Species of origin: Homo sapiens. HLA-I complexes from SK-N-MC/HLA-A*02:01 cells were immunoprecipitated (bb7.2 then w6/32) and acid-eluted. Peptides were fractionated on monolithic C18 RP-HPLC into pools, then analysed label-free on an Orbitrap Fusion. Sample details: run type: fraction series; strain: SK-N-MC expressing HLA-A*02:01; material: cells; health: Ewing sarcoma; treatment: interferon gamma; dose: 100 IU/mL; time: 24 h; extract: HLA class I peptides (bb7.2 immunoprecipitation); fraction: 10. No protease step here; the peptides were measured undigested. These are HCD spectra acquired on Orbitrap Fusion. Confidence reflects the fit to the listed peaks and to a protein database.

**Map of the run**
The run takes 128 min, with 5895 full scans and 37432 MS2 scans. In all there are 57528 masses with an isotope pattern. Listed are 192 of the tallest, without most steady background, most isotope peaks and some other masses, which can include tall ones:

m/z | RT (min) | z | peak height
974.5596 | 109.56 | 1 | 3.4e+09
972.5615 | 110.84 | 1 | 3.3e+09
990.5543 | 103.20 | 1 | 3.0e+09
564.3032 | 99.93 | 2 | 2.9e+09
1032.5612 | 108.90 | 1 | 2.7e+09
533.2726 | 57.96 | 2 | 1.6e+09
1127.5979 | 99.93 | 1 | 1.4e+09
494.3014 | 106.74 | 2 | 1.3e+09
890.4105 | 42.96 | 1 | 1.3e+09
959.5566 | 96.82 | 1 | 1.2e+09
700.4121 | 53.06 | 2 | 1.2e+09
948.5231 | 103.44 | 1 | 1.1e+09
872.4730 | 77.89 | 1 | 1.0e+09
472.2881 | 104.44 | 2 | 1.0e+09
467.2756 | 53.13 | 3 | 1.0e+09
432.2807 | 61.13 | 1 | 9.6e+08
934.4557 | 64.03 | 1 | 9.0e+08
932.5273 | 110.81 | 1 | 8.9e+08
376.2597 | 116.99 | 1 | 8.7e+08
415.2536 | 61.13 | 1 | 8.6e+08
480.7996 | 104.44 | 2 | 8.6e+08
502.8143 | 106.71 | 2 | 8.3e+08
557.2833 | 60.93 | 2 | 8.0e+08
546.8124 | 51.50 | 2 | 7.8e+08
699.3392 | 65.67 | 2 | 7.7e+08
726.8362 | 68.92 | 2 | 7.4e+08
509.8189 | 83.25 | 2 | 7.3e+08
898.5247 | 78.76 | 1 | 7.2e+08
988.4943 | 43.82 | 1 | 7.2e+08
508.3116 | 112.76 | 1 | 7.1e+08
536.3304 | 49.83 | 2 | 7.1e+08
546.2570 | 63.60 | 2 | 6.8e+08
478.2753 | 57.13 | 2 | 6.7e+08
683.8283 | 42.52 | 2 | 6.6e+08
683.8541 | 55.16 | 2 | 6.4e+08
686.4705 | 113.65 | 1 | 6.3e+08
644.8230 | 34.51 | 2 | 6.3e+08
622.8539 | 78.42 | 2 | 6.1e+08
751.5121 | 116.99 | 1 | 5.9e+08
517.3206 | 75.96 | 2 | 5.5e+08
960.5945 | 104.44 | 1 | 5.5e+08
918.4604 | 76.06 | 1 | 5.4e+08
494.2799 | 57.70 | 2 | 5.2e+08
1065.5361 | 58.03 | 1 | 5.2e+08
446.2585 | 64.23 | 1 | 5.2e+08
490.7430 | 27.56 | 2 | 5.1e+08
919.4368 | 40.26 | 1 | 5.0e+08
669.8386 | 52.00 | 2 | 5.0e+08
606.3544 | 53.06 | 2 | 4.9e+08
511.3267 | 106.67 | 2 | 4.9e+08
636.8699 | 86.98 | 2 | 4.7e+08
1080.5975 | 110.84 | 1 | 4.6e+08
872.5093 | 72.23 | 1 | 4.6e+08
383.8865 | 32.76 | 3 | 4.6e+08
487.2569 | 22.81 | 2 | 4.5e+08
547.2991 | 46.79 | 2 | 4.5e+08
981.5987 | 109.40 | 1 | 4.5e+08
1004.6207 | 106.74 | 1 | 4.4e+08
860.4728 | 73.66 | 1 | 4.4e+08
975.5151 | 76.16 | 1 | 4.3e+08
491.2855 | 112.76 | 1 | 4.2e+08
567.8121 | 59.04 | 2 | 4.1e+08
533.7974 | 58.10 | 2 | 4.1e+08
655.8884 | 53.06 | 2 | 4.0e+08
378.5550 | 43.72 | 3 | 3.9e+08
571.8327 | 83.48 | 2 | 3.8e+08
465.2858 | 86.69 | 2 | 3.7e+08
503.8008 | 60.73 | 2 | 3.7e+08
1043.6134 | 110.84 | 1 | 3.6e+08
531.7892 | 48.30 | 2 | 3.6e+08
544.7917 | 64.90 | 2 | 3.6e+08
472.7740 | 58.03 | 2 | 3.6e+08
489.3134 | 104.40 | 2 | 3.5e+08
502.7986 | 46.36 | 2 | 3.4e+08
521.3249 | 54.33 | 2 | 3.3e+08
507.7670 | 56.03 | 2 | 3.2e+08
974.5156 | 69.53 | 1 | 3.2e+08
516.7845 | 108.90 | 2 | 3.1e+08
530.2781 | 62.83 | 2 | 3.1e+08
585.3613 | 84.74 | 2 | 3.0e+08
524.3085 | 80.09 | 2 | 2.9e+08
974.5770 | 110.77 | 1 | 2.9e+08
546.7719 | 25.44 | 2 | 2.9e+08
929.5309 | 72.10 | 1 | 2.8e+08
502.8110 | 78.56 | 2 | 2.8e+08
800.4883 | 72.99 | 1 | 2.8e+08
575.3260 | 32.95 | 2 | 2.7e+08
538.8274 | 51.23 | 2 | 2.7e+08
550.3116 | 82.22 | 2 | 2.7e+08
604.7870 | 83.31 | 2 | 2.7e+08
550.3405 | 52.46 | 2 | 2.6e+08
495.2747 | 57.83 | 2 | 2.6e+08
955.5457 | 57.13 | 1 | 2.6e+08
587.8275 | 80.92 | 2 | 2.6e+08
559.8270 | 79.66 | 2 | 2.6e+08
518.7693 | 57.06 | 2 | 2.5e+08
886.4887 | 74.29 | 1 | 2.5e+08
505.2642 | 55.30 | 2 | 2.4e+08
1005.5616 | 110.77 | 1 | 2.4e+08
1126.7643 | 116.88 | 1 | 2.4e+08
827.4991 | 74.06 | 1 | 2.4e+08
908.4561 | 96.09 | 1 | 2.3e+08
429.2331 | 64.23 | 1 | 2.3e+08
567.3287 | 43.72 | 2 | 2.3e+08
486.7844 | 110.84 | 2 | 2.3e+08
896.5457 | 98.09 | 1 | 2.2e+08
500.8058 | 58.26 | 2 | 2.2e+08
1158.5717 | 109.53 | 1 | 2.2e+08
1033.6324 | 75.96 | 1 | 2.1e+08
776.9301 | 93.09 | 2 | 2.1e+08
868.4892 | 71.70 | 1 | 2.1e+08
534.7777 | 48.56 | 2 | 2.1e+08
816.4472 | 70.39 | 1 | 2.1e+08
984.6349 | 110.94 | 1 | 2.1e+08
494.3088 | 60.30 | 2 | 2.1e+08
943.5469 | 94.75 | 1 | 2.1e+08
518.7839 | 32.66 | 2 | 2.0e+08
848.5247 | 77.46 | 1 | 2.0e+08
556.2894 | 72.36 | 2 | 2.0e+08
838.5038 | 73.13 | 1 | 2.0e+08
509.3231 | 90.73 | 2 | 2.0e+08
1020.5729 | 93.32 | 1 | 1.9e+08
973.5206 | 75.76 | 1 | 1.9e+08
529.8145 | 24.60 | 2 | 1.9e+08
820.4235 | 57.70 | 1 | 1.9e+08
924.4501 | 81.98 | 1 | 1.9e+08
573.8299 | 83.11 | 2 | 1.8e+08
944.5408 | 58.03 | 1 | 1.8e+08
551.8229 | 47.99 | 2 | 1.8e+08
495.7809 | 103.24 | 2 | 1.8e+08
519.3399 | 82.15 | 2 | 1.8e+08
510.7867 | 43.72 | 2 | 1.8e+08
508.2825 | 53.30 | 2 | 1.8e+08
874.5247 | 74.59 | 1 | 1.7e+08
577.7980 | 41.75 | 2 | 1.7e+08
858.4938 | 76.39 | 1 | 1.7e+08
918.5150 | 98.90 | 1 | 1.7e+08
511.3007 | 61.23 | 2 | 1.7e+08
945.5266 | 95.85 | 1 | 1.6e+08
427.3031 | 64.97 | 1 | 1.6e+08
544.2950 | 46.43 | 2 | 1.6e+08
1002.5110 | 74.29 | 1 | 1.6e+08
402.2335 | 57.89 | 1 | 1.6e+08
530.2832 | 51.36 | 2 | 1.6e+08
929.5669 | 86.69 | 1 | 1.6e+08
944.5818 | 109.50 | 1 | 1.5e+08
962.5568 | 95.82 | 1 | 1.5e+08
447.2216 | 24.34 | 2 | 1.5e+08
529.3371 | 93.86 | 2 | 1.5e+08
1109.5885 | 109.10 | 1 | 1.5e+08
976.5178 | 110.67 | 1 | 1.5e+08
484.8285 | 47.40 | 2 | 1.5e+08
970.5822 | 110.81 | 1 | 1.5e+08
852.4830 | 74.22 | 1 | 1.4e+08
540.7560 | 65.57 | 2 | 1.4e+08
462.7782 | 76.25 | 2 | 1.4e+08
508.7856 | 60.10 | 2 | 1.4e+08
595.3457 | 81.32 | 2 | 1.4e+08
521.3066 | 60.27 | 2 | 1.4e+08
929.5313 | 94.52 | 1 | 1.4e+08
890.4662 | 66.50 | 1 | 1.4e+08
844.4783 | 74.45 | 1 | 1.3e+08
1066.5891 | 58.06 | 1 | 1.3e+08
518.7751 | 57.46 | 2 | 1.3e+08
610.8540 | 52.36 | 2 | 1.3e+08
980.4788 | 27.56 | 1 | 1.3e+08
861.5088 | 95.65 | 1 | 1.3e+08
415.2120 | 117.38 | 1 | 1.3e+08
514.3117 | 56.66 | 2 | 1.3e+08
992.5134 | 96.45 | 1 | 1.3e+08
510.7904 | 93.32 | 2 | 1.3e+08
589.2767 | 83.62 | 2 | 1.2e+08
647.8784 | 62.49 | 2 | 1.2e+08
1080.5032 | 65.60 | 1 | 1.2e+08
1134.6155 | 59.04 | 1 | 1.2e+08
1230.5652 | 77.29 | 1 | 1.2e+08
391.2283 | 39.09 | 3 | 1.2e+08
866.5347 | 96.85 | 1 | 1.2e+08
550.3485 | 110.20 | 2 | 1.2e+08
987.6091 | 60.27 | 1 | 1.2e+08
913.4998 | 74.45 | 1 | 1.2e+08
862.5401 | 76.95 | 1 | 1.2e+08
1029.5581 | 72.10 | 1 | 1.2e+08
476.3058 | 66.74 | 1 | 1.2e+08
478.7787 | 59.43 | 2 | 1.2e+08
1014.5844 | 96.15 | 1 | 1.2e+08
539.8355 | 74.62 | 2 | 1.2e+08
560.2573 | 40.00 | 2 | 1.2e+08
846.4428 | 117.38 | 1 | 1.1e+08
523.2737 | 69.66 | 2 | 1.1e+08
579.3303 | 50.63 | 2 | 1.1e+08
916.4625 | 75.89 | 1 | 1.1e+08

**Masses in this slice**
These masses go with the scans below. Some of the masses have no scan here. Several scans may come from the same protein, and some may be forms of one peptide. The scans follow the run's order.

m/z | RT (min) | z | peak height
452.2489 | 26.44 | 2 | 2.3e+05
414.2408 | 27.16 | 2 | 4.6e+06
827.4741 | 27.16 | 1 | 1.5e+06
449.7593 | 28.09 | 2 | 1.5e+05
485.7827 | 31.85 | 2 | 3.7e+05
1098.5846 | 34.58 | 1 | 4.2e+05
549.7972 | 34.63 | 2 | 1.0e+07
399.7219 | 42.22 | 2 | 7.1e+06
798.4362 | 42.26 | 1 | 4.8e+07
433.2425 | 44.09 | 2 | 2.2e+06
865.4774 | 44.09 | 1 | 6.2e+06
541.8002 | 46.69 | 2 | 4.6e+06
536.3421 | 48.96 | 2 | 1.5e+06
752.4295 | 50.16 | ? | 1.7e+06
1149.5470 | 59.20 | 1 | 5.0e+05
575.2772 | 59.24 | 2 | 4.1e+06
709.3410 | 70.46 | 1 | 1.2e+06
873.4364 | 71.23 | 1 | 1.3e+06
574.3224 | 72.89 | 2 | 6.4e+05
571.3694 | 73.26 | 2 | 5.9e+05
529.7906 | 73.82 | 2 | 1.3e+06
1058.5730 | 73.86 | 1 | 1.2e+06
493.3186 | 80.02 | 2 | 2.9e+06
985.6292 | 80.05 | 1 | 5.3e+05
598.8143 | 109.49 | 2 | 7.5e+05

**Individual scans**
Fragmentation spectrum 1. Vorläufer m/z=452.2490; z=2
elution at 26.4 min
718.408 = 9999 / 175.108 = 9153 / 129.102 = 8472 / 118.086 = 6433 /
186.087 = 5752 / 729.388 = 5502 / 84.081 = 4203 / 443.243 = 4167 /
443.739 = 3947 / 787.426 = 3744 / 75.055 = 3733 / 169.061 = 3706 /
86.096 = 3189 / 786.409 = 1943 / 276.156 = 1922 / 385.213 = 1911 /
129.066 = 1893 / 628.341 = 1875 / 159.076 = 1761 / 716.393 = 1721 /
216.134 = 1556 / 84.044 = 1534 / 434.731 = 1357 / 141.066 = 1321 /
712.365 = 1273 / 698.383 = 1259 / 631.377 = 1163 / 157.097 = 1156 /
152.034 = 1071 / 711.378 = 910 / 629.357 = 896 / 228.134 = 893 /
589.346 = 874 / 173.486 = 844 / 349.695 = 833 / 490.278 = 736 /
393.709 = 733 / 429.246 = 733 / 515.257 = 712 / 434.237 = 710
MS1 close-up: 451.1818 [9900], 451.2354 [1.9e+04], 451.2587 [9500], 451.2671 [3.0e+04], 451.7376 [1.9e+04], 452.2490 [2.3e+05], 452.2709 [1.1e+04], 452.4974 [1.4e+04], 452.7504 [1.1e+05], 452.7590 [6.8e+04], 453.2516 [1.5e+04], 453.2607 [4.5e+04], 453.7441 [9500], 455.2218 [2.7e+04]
Suggested sequence: GQSKNLTGV, almost certain
Peak annotations: 84.044 (imm. Q-NH3) | 84.081 (imm. K-NH3) | 86.096 (imm. L/I) | 118.086 (y1) | 141.066 (int TG-H2O) | 157.097 (y2-H2O) | 159.076 (int TG) | 169.061 (b2-NH3) | 175.108 (y2) | 186.087 (b2) | 216.134 (int SK) | 228.134 (int NL) | 276.156 (y3) | 393.709 (b8++) | 443.243 (precursor-H2O++) | 443.739 (precursor-NH3++) | 515.257 (b5) | 628.341 (b6) | 631.377 (y6) | 711.378 (b7-H2O) | 712.365 (b7-NH3) | 718.408 (y7) | 729.388 (b7) | 786.409 (b8)

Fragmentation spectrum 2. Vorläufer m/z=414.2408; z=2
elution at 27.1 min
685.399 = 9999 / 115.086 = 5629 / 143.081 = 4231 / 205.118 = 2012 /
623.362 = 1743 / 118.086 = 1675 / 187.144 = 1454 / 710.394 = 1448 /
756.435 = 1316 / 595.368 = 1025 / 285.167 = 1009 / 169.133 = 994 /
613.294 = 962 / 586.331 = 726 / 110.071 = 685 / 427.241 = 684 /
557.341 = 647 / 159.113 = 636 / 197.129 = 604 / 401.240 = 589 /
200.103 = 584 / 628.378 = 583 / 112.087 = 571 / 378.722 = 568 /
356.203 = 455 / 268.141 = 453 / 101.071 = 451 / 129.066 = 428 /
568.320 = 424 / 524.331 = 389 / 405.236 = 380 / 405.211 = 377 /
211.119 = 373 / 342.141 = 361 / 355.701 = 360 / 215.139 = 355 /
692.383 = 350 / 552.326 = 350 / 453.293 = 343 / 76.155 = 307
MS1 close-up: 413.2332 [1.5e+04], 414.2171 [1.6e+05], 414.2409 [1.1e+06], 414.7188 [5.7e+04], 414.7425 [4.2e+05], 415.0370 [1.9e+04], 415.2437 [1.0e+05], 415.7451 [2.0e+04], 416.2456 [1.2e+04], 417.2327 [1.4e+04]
Suggested sequence: AAGARPVSV, almost certain
Peak annotations: 101.071 (int AG-CO) | 112.087 (imm. R-NH3) | 115.086 (a2) | 118.086 (y1) | 129.066 (int AG) | 143.081 (b2) | 169.133 (int PV-CO) | 197.129 (int PV) | 200.103 (b3) | 205.118 (y2) | 285.167 (int GAR) | 355.701 (b8++) | 356.203 (int AGAR) | 378.722 (y8++) | 401.240 (y4) | 405.236 (precursor-H2O++) | 427.241 (b5) | 557.341 (y5) | 595.368 (a7) | 623.362 (b7) | 628.378 (y6) | 685.399 (y7) | 692.383 (b8-H2O) | 710.394 (b8) | 756.435 (y8)

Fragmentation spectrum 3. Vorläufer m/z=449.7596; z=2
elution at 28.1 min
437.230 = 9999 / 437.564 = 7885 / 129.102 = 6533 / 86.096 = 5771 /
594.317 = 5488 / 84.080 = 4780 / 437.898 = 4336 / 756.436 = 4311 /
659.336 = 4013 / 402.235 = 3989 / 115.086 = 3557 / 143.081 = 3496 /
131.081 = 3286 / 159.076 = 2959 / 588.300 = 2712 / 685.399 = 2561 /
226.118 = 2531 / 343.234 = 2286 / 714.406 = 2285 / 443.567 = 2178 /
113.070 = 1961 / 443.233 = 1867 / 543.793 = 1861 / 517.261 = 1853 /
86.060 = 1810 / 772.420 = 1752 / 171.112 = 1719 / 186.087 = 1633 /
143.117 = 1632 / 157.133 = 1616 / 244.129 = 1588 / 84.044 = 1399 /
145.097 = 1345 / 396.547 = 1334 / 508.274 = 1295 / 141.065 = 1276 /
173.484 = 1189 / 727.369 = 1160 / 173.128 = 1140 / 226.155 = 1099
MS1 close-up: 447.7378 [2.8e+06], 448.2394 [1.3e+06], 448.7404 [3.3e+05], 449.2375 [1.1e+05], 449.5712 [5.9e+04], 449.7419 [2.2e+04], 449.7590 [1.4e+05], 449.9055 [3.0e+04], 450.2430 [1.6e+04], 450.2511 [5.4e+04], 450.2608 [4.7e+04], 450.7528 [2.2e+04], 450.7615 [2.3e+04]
Compared with scan 2, the neutral mass is about 71.04 Da heavier. Recurring here: scan 2's b2, y7 and y8.
Suggested sequence: AAAGARPVSV, about even
Peak annotations: 115.086 (a2) | 143.081 (b2) | 685.399 (y7) | 756.436 (y8)

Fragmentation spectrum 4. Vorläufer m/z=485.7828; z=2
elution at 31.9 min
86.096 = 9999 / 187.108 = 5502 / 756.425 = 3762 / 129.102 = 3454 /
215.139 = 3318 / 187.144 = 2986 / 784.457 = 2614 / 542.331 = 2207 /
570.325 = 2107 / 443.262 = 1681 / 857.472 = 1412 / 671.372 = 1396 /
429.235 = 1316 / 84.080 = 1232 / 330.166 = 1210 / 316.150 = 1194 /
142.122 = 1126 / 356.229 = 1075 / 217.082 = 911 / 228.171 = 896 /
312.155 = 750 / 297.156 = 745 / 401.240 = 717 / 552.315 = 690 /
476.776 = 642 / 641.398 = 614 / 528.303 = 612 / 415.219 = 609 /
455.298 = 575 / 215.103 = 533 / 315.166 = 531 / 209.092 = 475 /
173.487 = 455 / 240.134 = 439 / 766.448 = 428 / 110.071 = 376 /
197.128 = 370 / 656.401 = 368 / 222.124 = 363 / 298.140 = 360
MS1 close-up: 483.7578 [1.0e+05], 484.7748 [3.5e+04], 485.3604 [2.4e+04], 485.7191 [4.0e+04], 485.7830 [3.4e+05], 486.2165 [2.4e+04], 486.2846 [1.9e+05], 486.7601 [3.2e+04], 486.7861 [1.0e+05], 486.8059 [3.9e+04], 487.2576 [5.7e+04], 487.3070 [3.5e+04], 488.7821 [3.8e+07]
Suggested sequence: ITDVVKQPA, almost certain
Peak annotations: 84.080 (imm. K-NH3) | 86.096 (imm. L/I) | 187.108 (y2) | 187.144 (a2) | 197.128 (b2-H2O) | 215.103 (int DV) | 215.139 (b2) | 217.082 (int TD) | 228.171 (int VK) | 297.156 (y3-H2O) | 298.140 (y3-NH3) | 312.155 (b3-H2O) | 315.166 (y3) | 316.150 (int TDV) | 330.166 (b3) | 356.229 (int VKQ) | 401.240 (a4) | 415.219 (int TDVV) | 429.235 (b4) | 443.262 (y4) | 455.298 (int VVKQ) | 476.776 (precursor-H2O++) | 528.303 (b5) | 542.331 (y5) | 641.398 (y6) | 656.401 (b6) | 756.425 (y7) | 766.448 (b7-H2O) | 784.457 (b7) | 857.472 (y8)

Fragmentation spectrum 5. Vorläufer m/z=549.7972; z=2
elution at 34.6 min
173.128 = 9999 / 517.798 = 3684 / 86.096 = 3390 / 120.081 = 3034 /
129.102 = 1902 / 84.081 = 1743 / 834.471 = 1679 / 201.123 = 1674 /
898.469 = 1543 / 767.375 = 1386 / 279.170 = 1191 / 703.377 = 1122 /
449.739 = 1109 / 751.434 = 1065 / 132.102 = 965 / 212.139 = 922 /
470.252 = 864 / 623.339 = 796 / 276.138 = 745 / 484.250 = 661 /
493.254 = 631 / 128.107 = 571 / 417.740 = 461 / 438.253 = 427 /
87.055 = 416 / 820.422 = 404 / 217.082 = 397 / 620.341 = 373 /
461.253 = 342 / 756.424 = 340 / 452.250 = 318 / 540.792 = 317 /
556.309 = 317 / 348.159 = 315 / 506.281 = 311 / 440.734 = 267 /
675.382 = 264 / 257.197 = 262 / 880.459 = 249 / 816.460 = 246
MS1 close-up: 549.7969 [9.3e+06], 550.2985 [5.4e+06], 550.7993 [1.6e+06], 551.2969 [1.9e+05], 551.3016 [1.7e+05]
Suggested sequence: SIM(+15.99)KKSEFL, almost certain
Peak annotations: 84.081 (imm. K-NH3) | 86.096 (imm. L/I) | 120.081 (imm. F) | 132.102 (y1) | 173.128 (a2) | 201.123 (b2) | 217.082 (int SE) | 257.197 (int KK) | 276.138 (int M(+15.99)K) | 279.170 (y2) | 348.159 (b3) | 417.740 (y7-CH4SO++) | 440.734 (y7-H2O++) | 449.739 (y7++) | 484.250 (b8++) | 506.281 (y8++) | 517.798 (precursor-CH4SO++) | 540.792 (precursor-H2O++) | 623.339 (y5) | 751.434 (y6) | 756.424 (b7-CH4SO) | 820.422 (b7) | 834.471 (y7-CH4SO) | 880.459 (y7-H2O) | 898.469 (y7)

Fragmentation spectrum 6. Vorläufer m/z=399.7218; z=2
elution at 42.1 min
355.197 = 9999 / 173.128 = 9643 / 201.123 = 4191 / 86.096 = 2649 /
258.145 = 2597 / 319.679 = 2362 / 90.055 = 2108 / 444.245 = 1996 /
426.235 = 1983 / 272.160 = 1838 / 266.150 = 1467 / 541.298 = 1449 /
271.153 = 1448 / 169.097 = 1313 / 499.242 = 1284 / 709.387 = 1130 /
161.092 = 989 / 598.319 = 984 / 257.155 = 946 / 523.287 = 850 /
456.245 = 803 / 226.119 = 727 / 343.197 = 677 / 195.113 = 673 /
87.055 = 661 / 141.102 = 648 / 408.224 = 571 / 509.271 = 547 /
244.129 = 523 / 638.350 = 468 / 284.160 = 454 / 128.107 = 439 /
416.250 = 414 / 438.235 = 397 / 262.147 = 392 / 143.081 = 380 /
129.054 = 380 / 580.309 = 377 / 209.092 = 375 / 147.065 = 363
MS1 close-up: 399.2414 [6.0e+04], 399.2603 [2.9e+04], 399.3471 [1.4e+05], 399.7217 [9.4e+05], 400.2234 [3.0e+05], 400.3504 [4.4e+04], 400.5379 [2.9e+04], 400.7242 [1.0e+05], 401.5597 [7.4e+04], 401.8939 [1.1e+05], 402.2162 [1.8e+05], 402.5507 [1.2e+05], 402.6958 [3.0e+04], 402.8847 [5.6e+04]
Suggested sequence: SLAATPPAA, almost certain
Peak annotations: 86.096 (imm. L/I) | 90.055 (y1) | 141.102 (int PA-CO) | 143.081 (y2-H2O) | 161.092 (y2) | 169.097 (int PA) | 173.128 (a2) | 195.113 (int PP) | 201.123 (b2) | 226.119 (int AAT-H2O) | 244.129 (int AAT) | 258.145 (y3) | 266.150 (int PPA) | 272.160 (b3) | 343.197 (b4) | 355.197 (y4) | 416.250 (a5) | 426.235 (b5-H2O) | 438.235 (y5-H2O) | 444.245 (b5) | 456.245 (y5) | 509.271 (y6-H2O) | 523.287 (b6-H2O) | 541.298 (b6) | 580.309 (y7-H2O) | 598.319 (y7) | 638.350 (b7) | 709.387 (b8)

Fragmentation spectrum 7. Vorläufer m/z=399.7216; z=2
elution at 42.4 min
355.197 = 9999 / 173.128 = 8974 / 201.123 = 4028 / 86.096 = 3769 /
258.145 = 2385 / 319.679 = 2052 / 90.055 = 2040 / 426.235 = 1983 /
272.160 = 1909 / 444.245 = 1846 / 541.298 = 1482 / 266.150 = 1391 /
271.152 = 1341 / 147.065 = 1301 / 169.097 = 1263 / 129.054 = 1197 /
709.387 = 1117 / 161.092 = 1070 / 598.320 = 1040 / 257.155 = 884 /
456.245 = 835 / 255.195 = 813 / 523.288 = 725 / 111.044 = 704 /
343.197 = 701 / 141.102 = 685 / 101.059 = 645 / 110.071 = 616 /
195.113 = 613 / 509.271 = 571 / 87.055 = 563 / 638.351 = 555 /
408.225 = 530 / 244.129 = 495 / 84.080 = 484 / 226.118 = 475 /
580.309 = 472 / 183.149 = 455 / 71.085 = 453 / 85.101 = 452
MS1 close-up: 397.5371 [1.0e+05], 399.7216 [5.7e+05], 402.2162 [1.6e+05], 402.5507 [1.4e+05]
Same precursor as scan 6 and at about the same time. The peaks in common include that scan's b7, b8, y1, y2, y3, y4, y5 and y7.
Suggested sequence: SLAATPPAA, almost certain
Peak annotations: 86.096 (imm. L/I) | 90.055 (y1) | 141.102 (int PA-CO) | 161.092 (y2) | 169.097 (int PA) | 173.128 (a2) | 195.113 (int PP) | 201.123 (b2) | 226.118 (int AAT-H2O) | 244.129 (int AAT) | 258.145 (y3) | 266.150 (int PPA) | 272.160 (b3) | 343.197 (b4) | 355.197 (y4) | 426.235 (b5-H2O) | 444.245 (b5) | 456.245 (y5) | 509.271 (y6-H2O) | 523.288 (b6-H2O) | 541.298 (b6) | 580.309 (y7-H2O) | 598.320 (y7) | 638.351 (b7) | 709.387 (b8)

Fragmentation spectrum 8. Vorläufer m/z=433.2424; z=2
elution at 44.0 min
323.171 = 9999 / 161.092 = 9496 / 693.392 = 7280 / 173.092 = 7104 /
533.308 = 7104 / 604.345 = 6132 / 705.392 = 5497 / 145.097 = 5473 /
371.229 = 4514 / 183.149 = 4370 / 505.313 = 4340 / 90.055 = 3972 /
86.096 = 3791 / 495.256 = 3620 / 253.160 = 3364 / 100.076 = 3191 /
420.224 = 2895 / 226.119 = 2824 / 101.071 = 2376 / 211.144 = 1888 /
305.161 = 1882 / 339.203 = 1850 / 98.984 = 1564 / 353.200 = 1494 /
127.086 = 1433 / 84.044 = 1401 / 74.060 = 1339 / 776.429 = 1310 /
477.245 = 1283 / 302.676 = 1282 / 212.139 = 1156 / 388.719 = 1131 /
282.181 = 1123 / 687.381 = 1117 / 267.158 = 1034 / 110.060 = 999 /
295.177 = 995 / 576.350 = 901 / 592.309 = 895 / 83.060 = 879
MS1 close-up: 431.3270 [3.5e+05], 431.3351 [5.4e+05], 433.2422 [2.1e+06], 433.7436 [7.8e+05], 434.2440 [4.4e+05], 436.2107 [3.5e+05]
Suggested sequence: ATPPQPIAA, almost certain
Peak annotations: 74.060 (imm. T) | 84.044 (imm. Q-NH3) | 86.096 (imm. L/I) | 90.055 (y1) | 101.071 (imm. Q) | 145.097 (a2) | 161.092 (y2) | 173.092 (b2) | 183.149 (int PI-CO) | 211.144 (int PI) | 226.119 (int PQ) | 282.181 (int PIA) | 323.171 (int PPQ) | 339.203 (int QPI) | 371.229 (y4) | 420.224 (int PPQP) | 477.245 (b5-H2O) | 495.256 (b5) | 533.308 (int PPQPI) | 592.309 (b6) | 604.345 (int PPQPIA) | 687.381 (b7-H2O) | 693.392 (y7) | 705.392 (b7) | 776.429 (b8)

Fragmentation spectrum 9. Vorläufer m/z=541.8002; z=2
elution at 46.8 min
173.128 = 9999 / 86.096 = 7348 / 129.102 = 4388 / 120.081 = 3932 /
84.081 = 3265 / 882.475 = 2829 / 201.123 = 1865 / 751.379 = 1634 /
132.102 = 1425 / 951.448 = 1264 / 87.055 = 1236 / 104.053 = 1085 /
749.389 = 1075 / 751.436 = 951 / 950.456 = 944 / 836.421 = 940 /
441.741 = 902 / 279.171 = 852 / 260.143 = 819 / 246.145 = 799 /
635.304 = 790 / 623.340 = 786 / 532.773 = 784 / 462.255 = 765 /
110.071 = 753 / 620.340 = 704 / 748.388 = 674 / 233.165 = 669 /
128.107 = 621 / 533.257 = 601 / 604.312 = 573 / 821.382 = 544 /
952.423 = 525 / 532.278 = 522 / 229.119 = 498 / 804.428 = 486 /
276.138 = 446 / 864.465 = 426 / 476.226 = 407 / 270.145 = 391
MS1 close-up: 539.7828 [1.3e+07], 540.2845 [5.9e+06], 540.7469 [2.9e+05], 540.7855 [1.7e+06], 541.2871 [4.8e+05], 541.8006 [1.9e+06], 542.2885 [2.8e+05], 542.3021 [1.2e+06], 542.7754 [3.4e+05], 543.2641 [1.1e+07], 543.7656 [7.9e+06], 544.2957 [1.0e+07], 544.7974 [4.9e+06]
Compared with scan 5, this peptide measures about 15.99 Da lighter. Recurring here: that scan's b2, y1, y2, y5 and y6. Moved by the same mass, divided by the ion's charge: scan 5's b7 to 804.428, y7 to 882.475, y7++ to 441.741.
Suggested sequence: SIMKKSEFL, almost certain
Peak annotations: 84.081 (imm. K-NH3) | 86.096 (imm. L/I) | 104.053 (imm. M) | 120.081 (imm. F) | 132.102 (y1) | 173.128 (a2) | 201.123 (b2) | 260.143 (int MK) | 279.171 (y2) | 441.741 (y7++) | 623.340 (y5) | 751.436 (y6) | 804.428 (b7) | 864.465 (y7-H2O) | 882.475 (y7)

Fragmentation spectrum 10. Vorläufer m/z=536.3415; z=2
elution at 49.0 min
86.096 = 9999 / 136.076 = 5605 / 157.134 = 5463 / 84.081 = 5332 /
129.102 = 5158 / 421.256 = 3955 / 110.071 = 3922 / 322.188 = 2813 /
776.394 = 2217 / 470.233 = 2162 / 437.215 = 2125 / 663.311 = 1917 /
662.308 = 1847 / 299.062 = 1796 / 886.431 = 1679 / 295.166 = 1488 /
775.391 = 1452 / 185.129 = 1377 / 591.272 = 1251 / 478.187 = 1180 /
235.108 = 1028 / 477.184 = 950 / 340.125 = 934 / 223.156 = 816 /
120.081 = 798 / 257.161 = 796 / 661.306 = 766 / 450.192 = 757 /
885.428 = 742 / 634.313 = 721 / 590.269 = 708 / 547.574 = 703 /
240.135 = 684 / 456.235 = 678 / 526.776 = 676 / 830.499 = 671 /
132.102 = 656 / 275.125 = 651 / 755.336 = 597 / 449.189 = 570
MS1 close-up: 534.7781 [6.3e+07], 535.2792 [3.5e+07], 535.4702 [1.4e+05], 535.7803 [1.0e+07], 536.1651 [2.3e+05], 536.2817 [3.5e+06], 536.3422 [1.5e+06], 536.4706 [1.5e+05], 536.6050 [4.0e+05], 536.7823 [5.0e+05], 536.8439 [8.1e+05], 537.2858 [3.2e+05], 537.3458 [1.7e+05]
Suggested sequence: KLNLLETKL, less likely; or KLVELTQKL, less likely
Peak annotations (best match): 84.081 (imm. K-NH3) | 86.096 (imm. L/I) | 132.102 (y1) | 830.499 (y7)

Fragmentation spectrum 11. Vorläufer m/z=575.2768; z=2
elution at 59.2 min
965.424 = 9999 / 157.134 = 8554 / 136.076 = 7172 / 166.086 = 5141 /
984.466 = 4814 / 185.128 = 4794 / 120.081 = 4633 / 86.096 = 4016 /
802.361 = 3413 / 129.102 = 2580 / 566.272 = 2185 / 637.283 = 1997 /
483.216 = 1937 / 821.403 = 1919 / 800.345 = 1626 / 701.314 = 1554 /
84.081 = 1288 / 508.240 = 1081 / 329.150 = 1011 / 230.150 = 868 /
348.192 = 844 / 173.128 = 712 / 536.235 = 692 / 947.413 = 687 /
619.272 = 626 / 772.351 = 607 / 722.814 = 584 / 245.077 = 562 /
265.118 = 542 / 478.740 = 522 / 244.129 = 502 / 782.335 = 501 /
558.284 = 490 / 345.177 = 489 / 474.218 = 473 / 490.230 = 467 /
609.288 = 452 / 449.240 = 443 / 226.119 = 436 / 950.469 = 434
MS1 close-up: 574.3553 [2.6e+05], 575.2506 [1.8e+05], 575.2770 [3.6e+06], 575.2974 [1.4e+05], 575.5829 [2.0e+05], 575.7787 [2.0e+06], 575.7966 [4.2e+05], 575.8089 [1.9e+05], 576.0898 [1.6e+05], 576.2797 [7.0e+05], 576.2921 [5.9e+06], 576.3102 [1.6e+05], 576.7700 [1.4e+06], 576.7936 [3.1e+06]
Suggested sequence: ALYTKDEYF, almost certain
Peak annotations: 84.081 (imm. K-NH3) | 86.096 (imm. L/I) | 120.081 (imm. F) | 136.076 (imm. Y) | 157.134 (a2) | 166.086 (y1) | 185.128 (b2) | 230.150 (int TK) | 244.129 (int KD) | 245.077 (int DE) | 265.118 (int YT) | 329.150 (y2) | 345.177 (int TKD) | 348.192 (b3) | 449.240 (b4) | 474.218 (int TKDE) | 483.216 (y7++) | 508.240 (int YTKD) | 536.235 (int KDEY) | 566.272 (precursor-H2O++) | 701.314 (y5) | 802.361 (y6) | 821.403 (b7) | 947.413 (y7-H2O) | 965.424 (y7) | 984.466 (b8)

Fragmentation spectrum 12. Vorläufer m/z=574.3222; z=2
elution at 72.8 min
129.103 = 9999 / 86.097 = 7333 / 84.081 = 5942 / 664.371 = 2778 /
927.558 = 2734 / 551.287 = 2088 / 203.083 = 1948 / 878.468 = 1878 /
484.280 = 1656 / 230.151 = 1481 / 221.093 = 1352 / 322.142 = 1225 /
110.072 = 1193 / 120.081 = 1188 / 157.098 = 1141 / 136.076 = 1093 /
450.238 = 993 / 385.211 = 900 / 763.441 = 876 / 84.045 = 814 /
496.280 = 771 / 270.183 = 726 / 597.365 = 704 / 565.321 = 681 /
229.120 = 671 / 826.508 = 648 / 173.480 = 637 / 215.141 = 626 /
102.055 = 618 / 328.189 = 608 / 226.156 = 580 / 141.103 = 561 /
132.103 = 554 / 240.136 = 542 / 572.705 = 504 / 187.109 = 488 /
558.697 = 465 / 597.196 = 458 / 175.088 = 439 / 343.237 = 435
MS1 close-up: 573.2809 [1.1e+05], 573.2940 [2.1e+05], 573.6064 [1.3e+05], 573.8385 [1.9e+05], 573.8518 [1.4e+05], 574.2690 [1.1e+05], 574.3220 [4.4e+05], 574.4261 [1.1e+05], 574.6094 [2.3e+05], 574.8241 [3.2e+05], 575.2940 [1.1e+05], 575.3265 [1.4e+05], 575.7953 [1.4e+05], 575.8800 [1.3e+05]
Suggested sequence: unknown

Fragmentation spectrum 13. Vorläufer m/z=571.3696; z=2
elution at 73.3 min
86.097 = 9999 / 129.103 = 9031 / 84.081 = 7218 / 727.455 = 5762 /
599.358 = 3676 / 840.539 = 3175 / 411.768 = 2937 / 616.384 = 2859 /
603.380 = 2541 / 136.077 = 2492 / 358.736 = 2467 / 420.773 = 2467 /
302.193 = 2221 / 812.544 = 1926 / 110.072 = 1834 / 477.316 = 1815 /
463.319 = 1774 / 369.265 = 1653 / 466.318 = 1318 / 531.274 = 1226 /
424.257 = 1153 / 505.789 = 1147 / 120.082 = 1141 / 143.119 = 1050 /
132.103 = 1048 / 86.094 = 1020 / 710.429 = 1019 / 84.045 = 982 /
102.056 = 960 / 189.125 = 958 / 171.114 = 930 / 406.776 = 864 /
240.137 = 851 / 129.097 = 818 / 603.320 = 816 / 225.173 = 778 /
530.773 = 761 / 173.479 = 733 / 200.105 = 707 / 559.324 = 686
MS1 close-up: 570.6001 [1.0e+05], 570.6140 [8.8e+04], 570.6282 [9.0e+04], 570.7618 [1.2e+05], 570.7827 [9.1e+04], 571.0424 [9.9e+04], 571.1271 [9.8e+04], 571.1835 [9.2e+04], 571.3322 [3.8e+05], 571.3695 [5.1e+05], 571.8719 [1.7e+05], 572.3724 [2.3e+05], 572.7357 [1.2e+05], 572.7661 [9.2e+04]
Suggested sequence: RLLSEKILGL, almost certain
Peak annotations: 84.045 (imm. E-H2O) | 84.081 (imm. K-NH3) | 86.097 (imm. L/I) | 102.056 (imm. E) | 132.103 (y1) | 171.114 (y2-H2O) | 189.125 (y2) | 411.768 (b7-H2O++) | 420.773 (b7++) | 477.316 (b8++) | 599.358 (b5) | 710.429 (b6-NH3) | 727.455 (b6) | 812.544 (a7) | 840.539 (b7)

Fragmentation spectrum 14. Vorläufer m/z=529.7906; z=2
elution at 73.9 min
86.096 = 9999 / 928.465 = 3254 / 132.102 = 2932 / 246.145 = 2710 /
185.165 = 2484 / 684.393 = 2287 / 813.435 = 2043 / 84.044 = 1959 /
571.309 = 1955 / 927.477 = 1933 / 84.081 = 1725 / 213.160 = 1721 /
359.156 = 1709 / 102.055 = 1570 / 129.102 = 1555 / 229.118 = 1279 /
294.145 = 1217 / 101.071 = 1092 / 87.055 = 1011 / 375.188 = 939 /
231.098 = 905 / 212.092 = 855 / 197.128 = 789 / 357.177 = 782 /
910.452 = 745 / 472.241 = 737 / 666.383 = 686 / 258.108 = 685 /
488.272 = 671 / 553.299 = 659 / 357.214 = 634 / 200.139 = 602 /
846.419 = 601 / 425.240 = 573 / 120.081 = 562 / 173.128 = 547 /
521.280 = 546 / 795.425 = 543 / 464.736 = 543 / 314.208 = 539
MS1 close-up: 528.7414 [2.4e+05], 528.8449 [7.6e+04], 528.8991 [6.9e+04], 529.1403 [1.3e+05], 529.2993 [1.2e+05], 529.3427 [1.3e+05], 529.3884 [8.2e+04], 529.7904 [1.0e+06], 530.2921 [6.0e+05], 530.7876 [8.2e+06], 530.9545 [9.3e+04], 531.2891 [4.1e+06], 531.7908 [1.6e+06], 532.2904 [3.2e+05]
Suggested sequence: VLTEQIENL, almost certain
Peak annotations: 84.044 (imm. E-H2O) | 86.096 (imm. L/I) | 87.055 (imm. N) | 101.071 (imm. Q) | 102.055 (imm. E) | 132.102 (y1) | 185.165 (a2) | 213.160 (b2) | 229.118 (y2-NH3) | 231.098 (int TE) | 246.145 (y2) | 258.108 (int EQ) | 314.208 (b3) | 357.177 (y3-H2O) | 359.156 (int TEQ) | 375.188 (y3) | 425.240 (b4-H2O) | 472.241 (int LTEQ) | 488.272 (y4) | 521.280 (precursor-NH3++) | 553.299 (b5-H2O) | 571.309 (b5) | 666.383 (b6-H2O) | 684.393 (b6) | 795.425 (b7-H2O) | 813.435 (b7) | 846.419 (y7) | 910.452 (b8-NH3) | 927.477 (b8)

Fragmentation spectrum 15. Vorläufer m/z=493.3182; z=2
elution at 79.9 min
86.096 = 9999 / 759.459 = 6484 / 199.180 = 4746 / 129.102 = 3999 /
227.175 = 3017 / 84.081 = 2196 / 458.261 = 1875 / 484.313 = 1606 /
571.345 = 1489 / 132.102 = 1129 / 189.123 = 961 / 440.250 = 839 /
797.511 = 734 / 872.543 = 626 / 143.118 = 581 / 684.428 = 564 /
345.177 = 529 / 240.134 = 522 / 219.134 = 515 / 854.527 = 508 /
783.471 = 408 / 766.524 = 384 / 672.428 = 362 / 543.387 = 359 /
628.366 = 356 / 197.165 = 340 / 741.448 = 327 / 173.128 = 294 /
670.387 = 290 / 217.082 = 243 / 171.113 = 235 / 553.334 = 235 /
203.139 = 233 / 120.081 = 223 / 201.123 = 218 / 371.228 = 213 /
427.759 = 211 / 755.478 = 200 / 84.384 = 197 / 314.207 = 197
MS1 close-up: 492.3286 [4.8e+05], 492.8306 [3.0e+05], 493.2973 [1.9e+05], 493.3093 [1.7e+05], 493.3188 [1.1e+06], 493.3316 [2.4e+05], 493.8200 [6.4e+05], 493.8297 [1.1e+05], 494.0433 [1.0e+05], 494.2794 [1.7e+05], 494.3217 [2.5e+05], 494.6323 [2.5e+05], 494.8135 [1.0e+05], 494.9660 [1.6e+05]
Relative to scan 13, the neutral mass is about 156.10 Da lighter. The peaks in common include scan 13's y1 and y2. Moved by the same mass: that scan's b6 to 571.345 (b5 here), b7 to 684.428 (b6 here).
Suggested sequence: LLSEKILGL, almost certain
Peak annotations: 84.081 (imm. K-NH3) | 86.096 (imm. L/I) | 132.102 (y1) | 171.113 (y2-H2O) | 173.128 (int LS-CO) | 189.123 (y2) | 199.180 (a2) | 201.123 (int LS) | 217.082 (int SE) | 227.175 (b2) | 314.207 (b3) | 345.177 (int SEK) | 371.228 (y7-H2O++) | 458.261 (int LSEK) | 484.313 (precursor-H2O++) | 543.387 (y5) | 553.334 (b5-H2O) | 571.345 (b5) | 672.428 (y6) | 684.428 (b6) | 741.448 (y7-H2O) | 759.459 (y7) | 797.511 (b7) | 854.527 (b8) | 872.543 (y8)

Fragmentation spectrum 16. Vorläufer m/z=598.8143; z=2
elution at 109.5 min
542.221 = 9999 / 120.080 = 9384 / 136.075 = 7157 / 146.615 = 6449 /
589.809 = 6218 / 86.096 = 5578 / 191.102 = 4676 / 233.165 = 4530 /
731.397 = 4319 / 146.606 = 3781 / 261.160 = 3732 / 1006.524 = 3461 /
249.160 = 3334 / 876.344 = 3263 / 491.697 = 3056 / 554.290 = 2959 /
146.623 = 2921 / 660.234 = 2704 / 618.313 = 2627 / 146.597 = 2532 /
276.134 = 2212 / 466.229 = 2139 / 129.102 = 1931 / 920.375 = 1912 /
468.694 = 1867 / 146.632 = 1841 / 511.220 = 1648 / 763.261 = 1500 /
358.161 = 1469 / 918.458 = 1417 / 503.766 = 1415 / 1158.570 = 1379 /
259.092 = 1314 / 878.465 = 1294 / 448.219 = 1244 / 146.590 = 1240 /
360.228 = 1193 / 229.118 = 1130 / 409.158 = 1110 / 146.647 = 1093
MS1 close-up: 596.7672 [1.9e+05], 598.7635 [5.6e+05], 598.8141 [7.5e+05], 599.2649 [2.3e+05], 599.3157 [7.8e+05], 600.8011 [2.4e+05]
Suggested sequence: FLVEEIFQTA, almost certain
Peak annotations: 86.096 (imm. L/I) | 120.080 (imm. F) | 191.102 (y2) | 229.118 (int VE) | 233.165 (a2) | 259.092 (int EE) | 261.160 (b2) | 276.134 (int FQ) | 358.161 (int VEE) | 360.228 (b3) | 448.219 (y4-H2O) | 466.229 (y4) | 589.809 (precursor-H2O++) | 618.313 (b5) | 731.397 (b6) | 878.465 (b7) | 918.458 (y8-H2O) | 1006.524 (b8)

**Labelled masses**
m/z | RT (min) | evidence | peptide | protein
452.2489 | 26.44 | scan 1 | GQSKNLTGV | IRS2
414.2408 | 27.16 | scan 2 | AAGARPVSV | IRS2
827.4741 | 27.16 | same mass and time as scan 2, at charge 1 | AAGARPVSV | IRS2
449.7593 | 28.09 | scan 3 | AAAGARPVSV (uncertain) | IRS2, if the peptide is right
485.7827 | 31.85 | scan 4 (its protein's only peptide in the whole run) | ITDVVKQPA | ROBO2 (rests on one peptide)
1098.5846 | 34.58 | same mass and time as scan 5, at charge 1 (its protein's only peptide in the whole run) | SIM(+15.99)KKSEFL | POLR3A (rests on one peptide)
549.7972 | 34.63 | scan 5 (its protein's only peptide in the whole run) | SIM(+15.99)KKSEFL | POLR3A (rests on one peptide)
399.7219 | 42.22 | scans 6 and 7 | SLAATPPAA | IRS2
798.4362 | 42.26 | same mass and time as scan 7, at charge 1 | SLAATPPAA | IRS2
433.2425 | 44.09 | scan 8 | ATPPQPIAA | IRS2
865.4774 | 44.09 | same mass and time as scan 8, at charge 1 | ATPPQPIAA | IRS2
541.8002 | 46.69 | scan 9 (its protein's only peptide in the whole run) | SIMKKSEFL | POLR3A (rests on one peptide)
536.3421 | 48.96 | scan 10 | KLNLLETKL (only a guess) | -
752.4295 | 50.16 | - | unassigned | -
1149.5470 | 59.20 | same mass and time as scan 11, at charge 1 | ALYTKDEYF | IRS2
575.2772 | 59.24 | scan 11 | ALYTKDEYF | IRS2
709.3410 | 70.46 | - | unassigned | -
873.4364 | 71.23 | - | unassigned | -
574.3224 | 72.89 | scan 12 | unassigned | -
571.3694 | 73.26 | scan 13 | RLLSEKILGL | REXO4
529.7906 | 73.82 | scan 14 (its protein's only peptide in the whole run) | VLTEQIENL | MYO9A (rests on one peptide)
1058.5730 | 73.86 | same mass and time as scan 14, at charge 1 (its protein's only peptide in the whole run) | VLTEQIENL | MYO9A (rests on one peptide)
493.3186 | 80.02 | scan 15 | LLSEKILGL | REXO4
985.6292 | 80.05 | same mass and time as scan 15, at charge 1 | LLSEKILGL | REXO4
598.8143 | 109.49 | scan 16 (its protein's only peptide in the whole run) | FLVEEIFQTA | MCM3AP (rests on one peptide)

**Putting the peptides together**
- Scans 1, 2, 6, 7, 8 and 11: 5 peptides of Insulin receptor substrate 2 (IRS2, Q9Y4H2). These scans cover residues 114-122, 208-216, 346-354, 377-385 and 1081-1089 of its 1338 residues. Scan 3 may belong here too.
- Scans 13 and 15: 2 peptides of RNA exonuclease 4 (REXO4, Q9GZR2). These scans cover residues 365-374 of its 422 residues.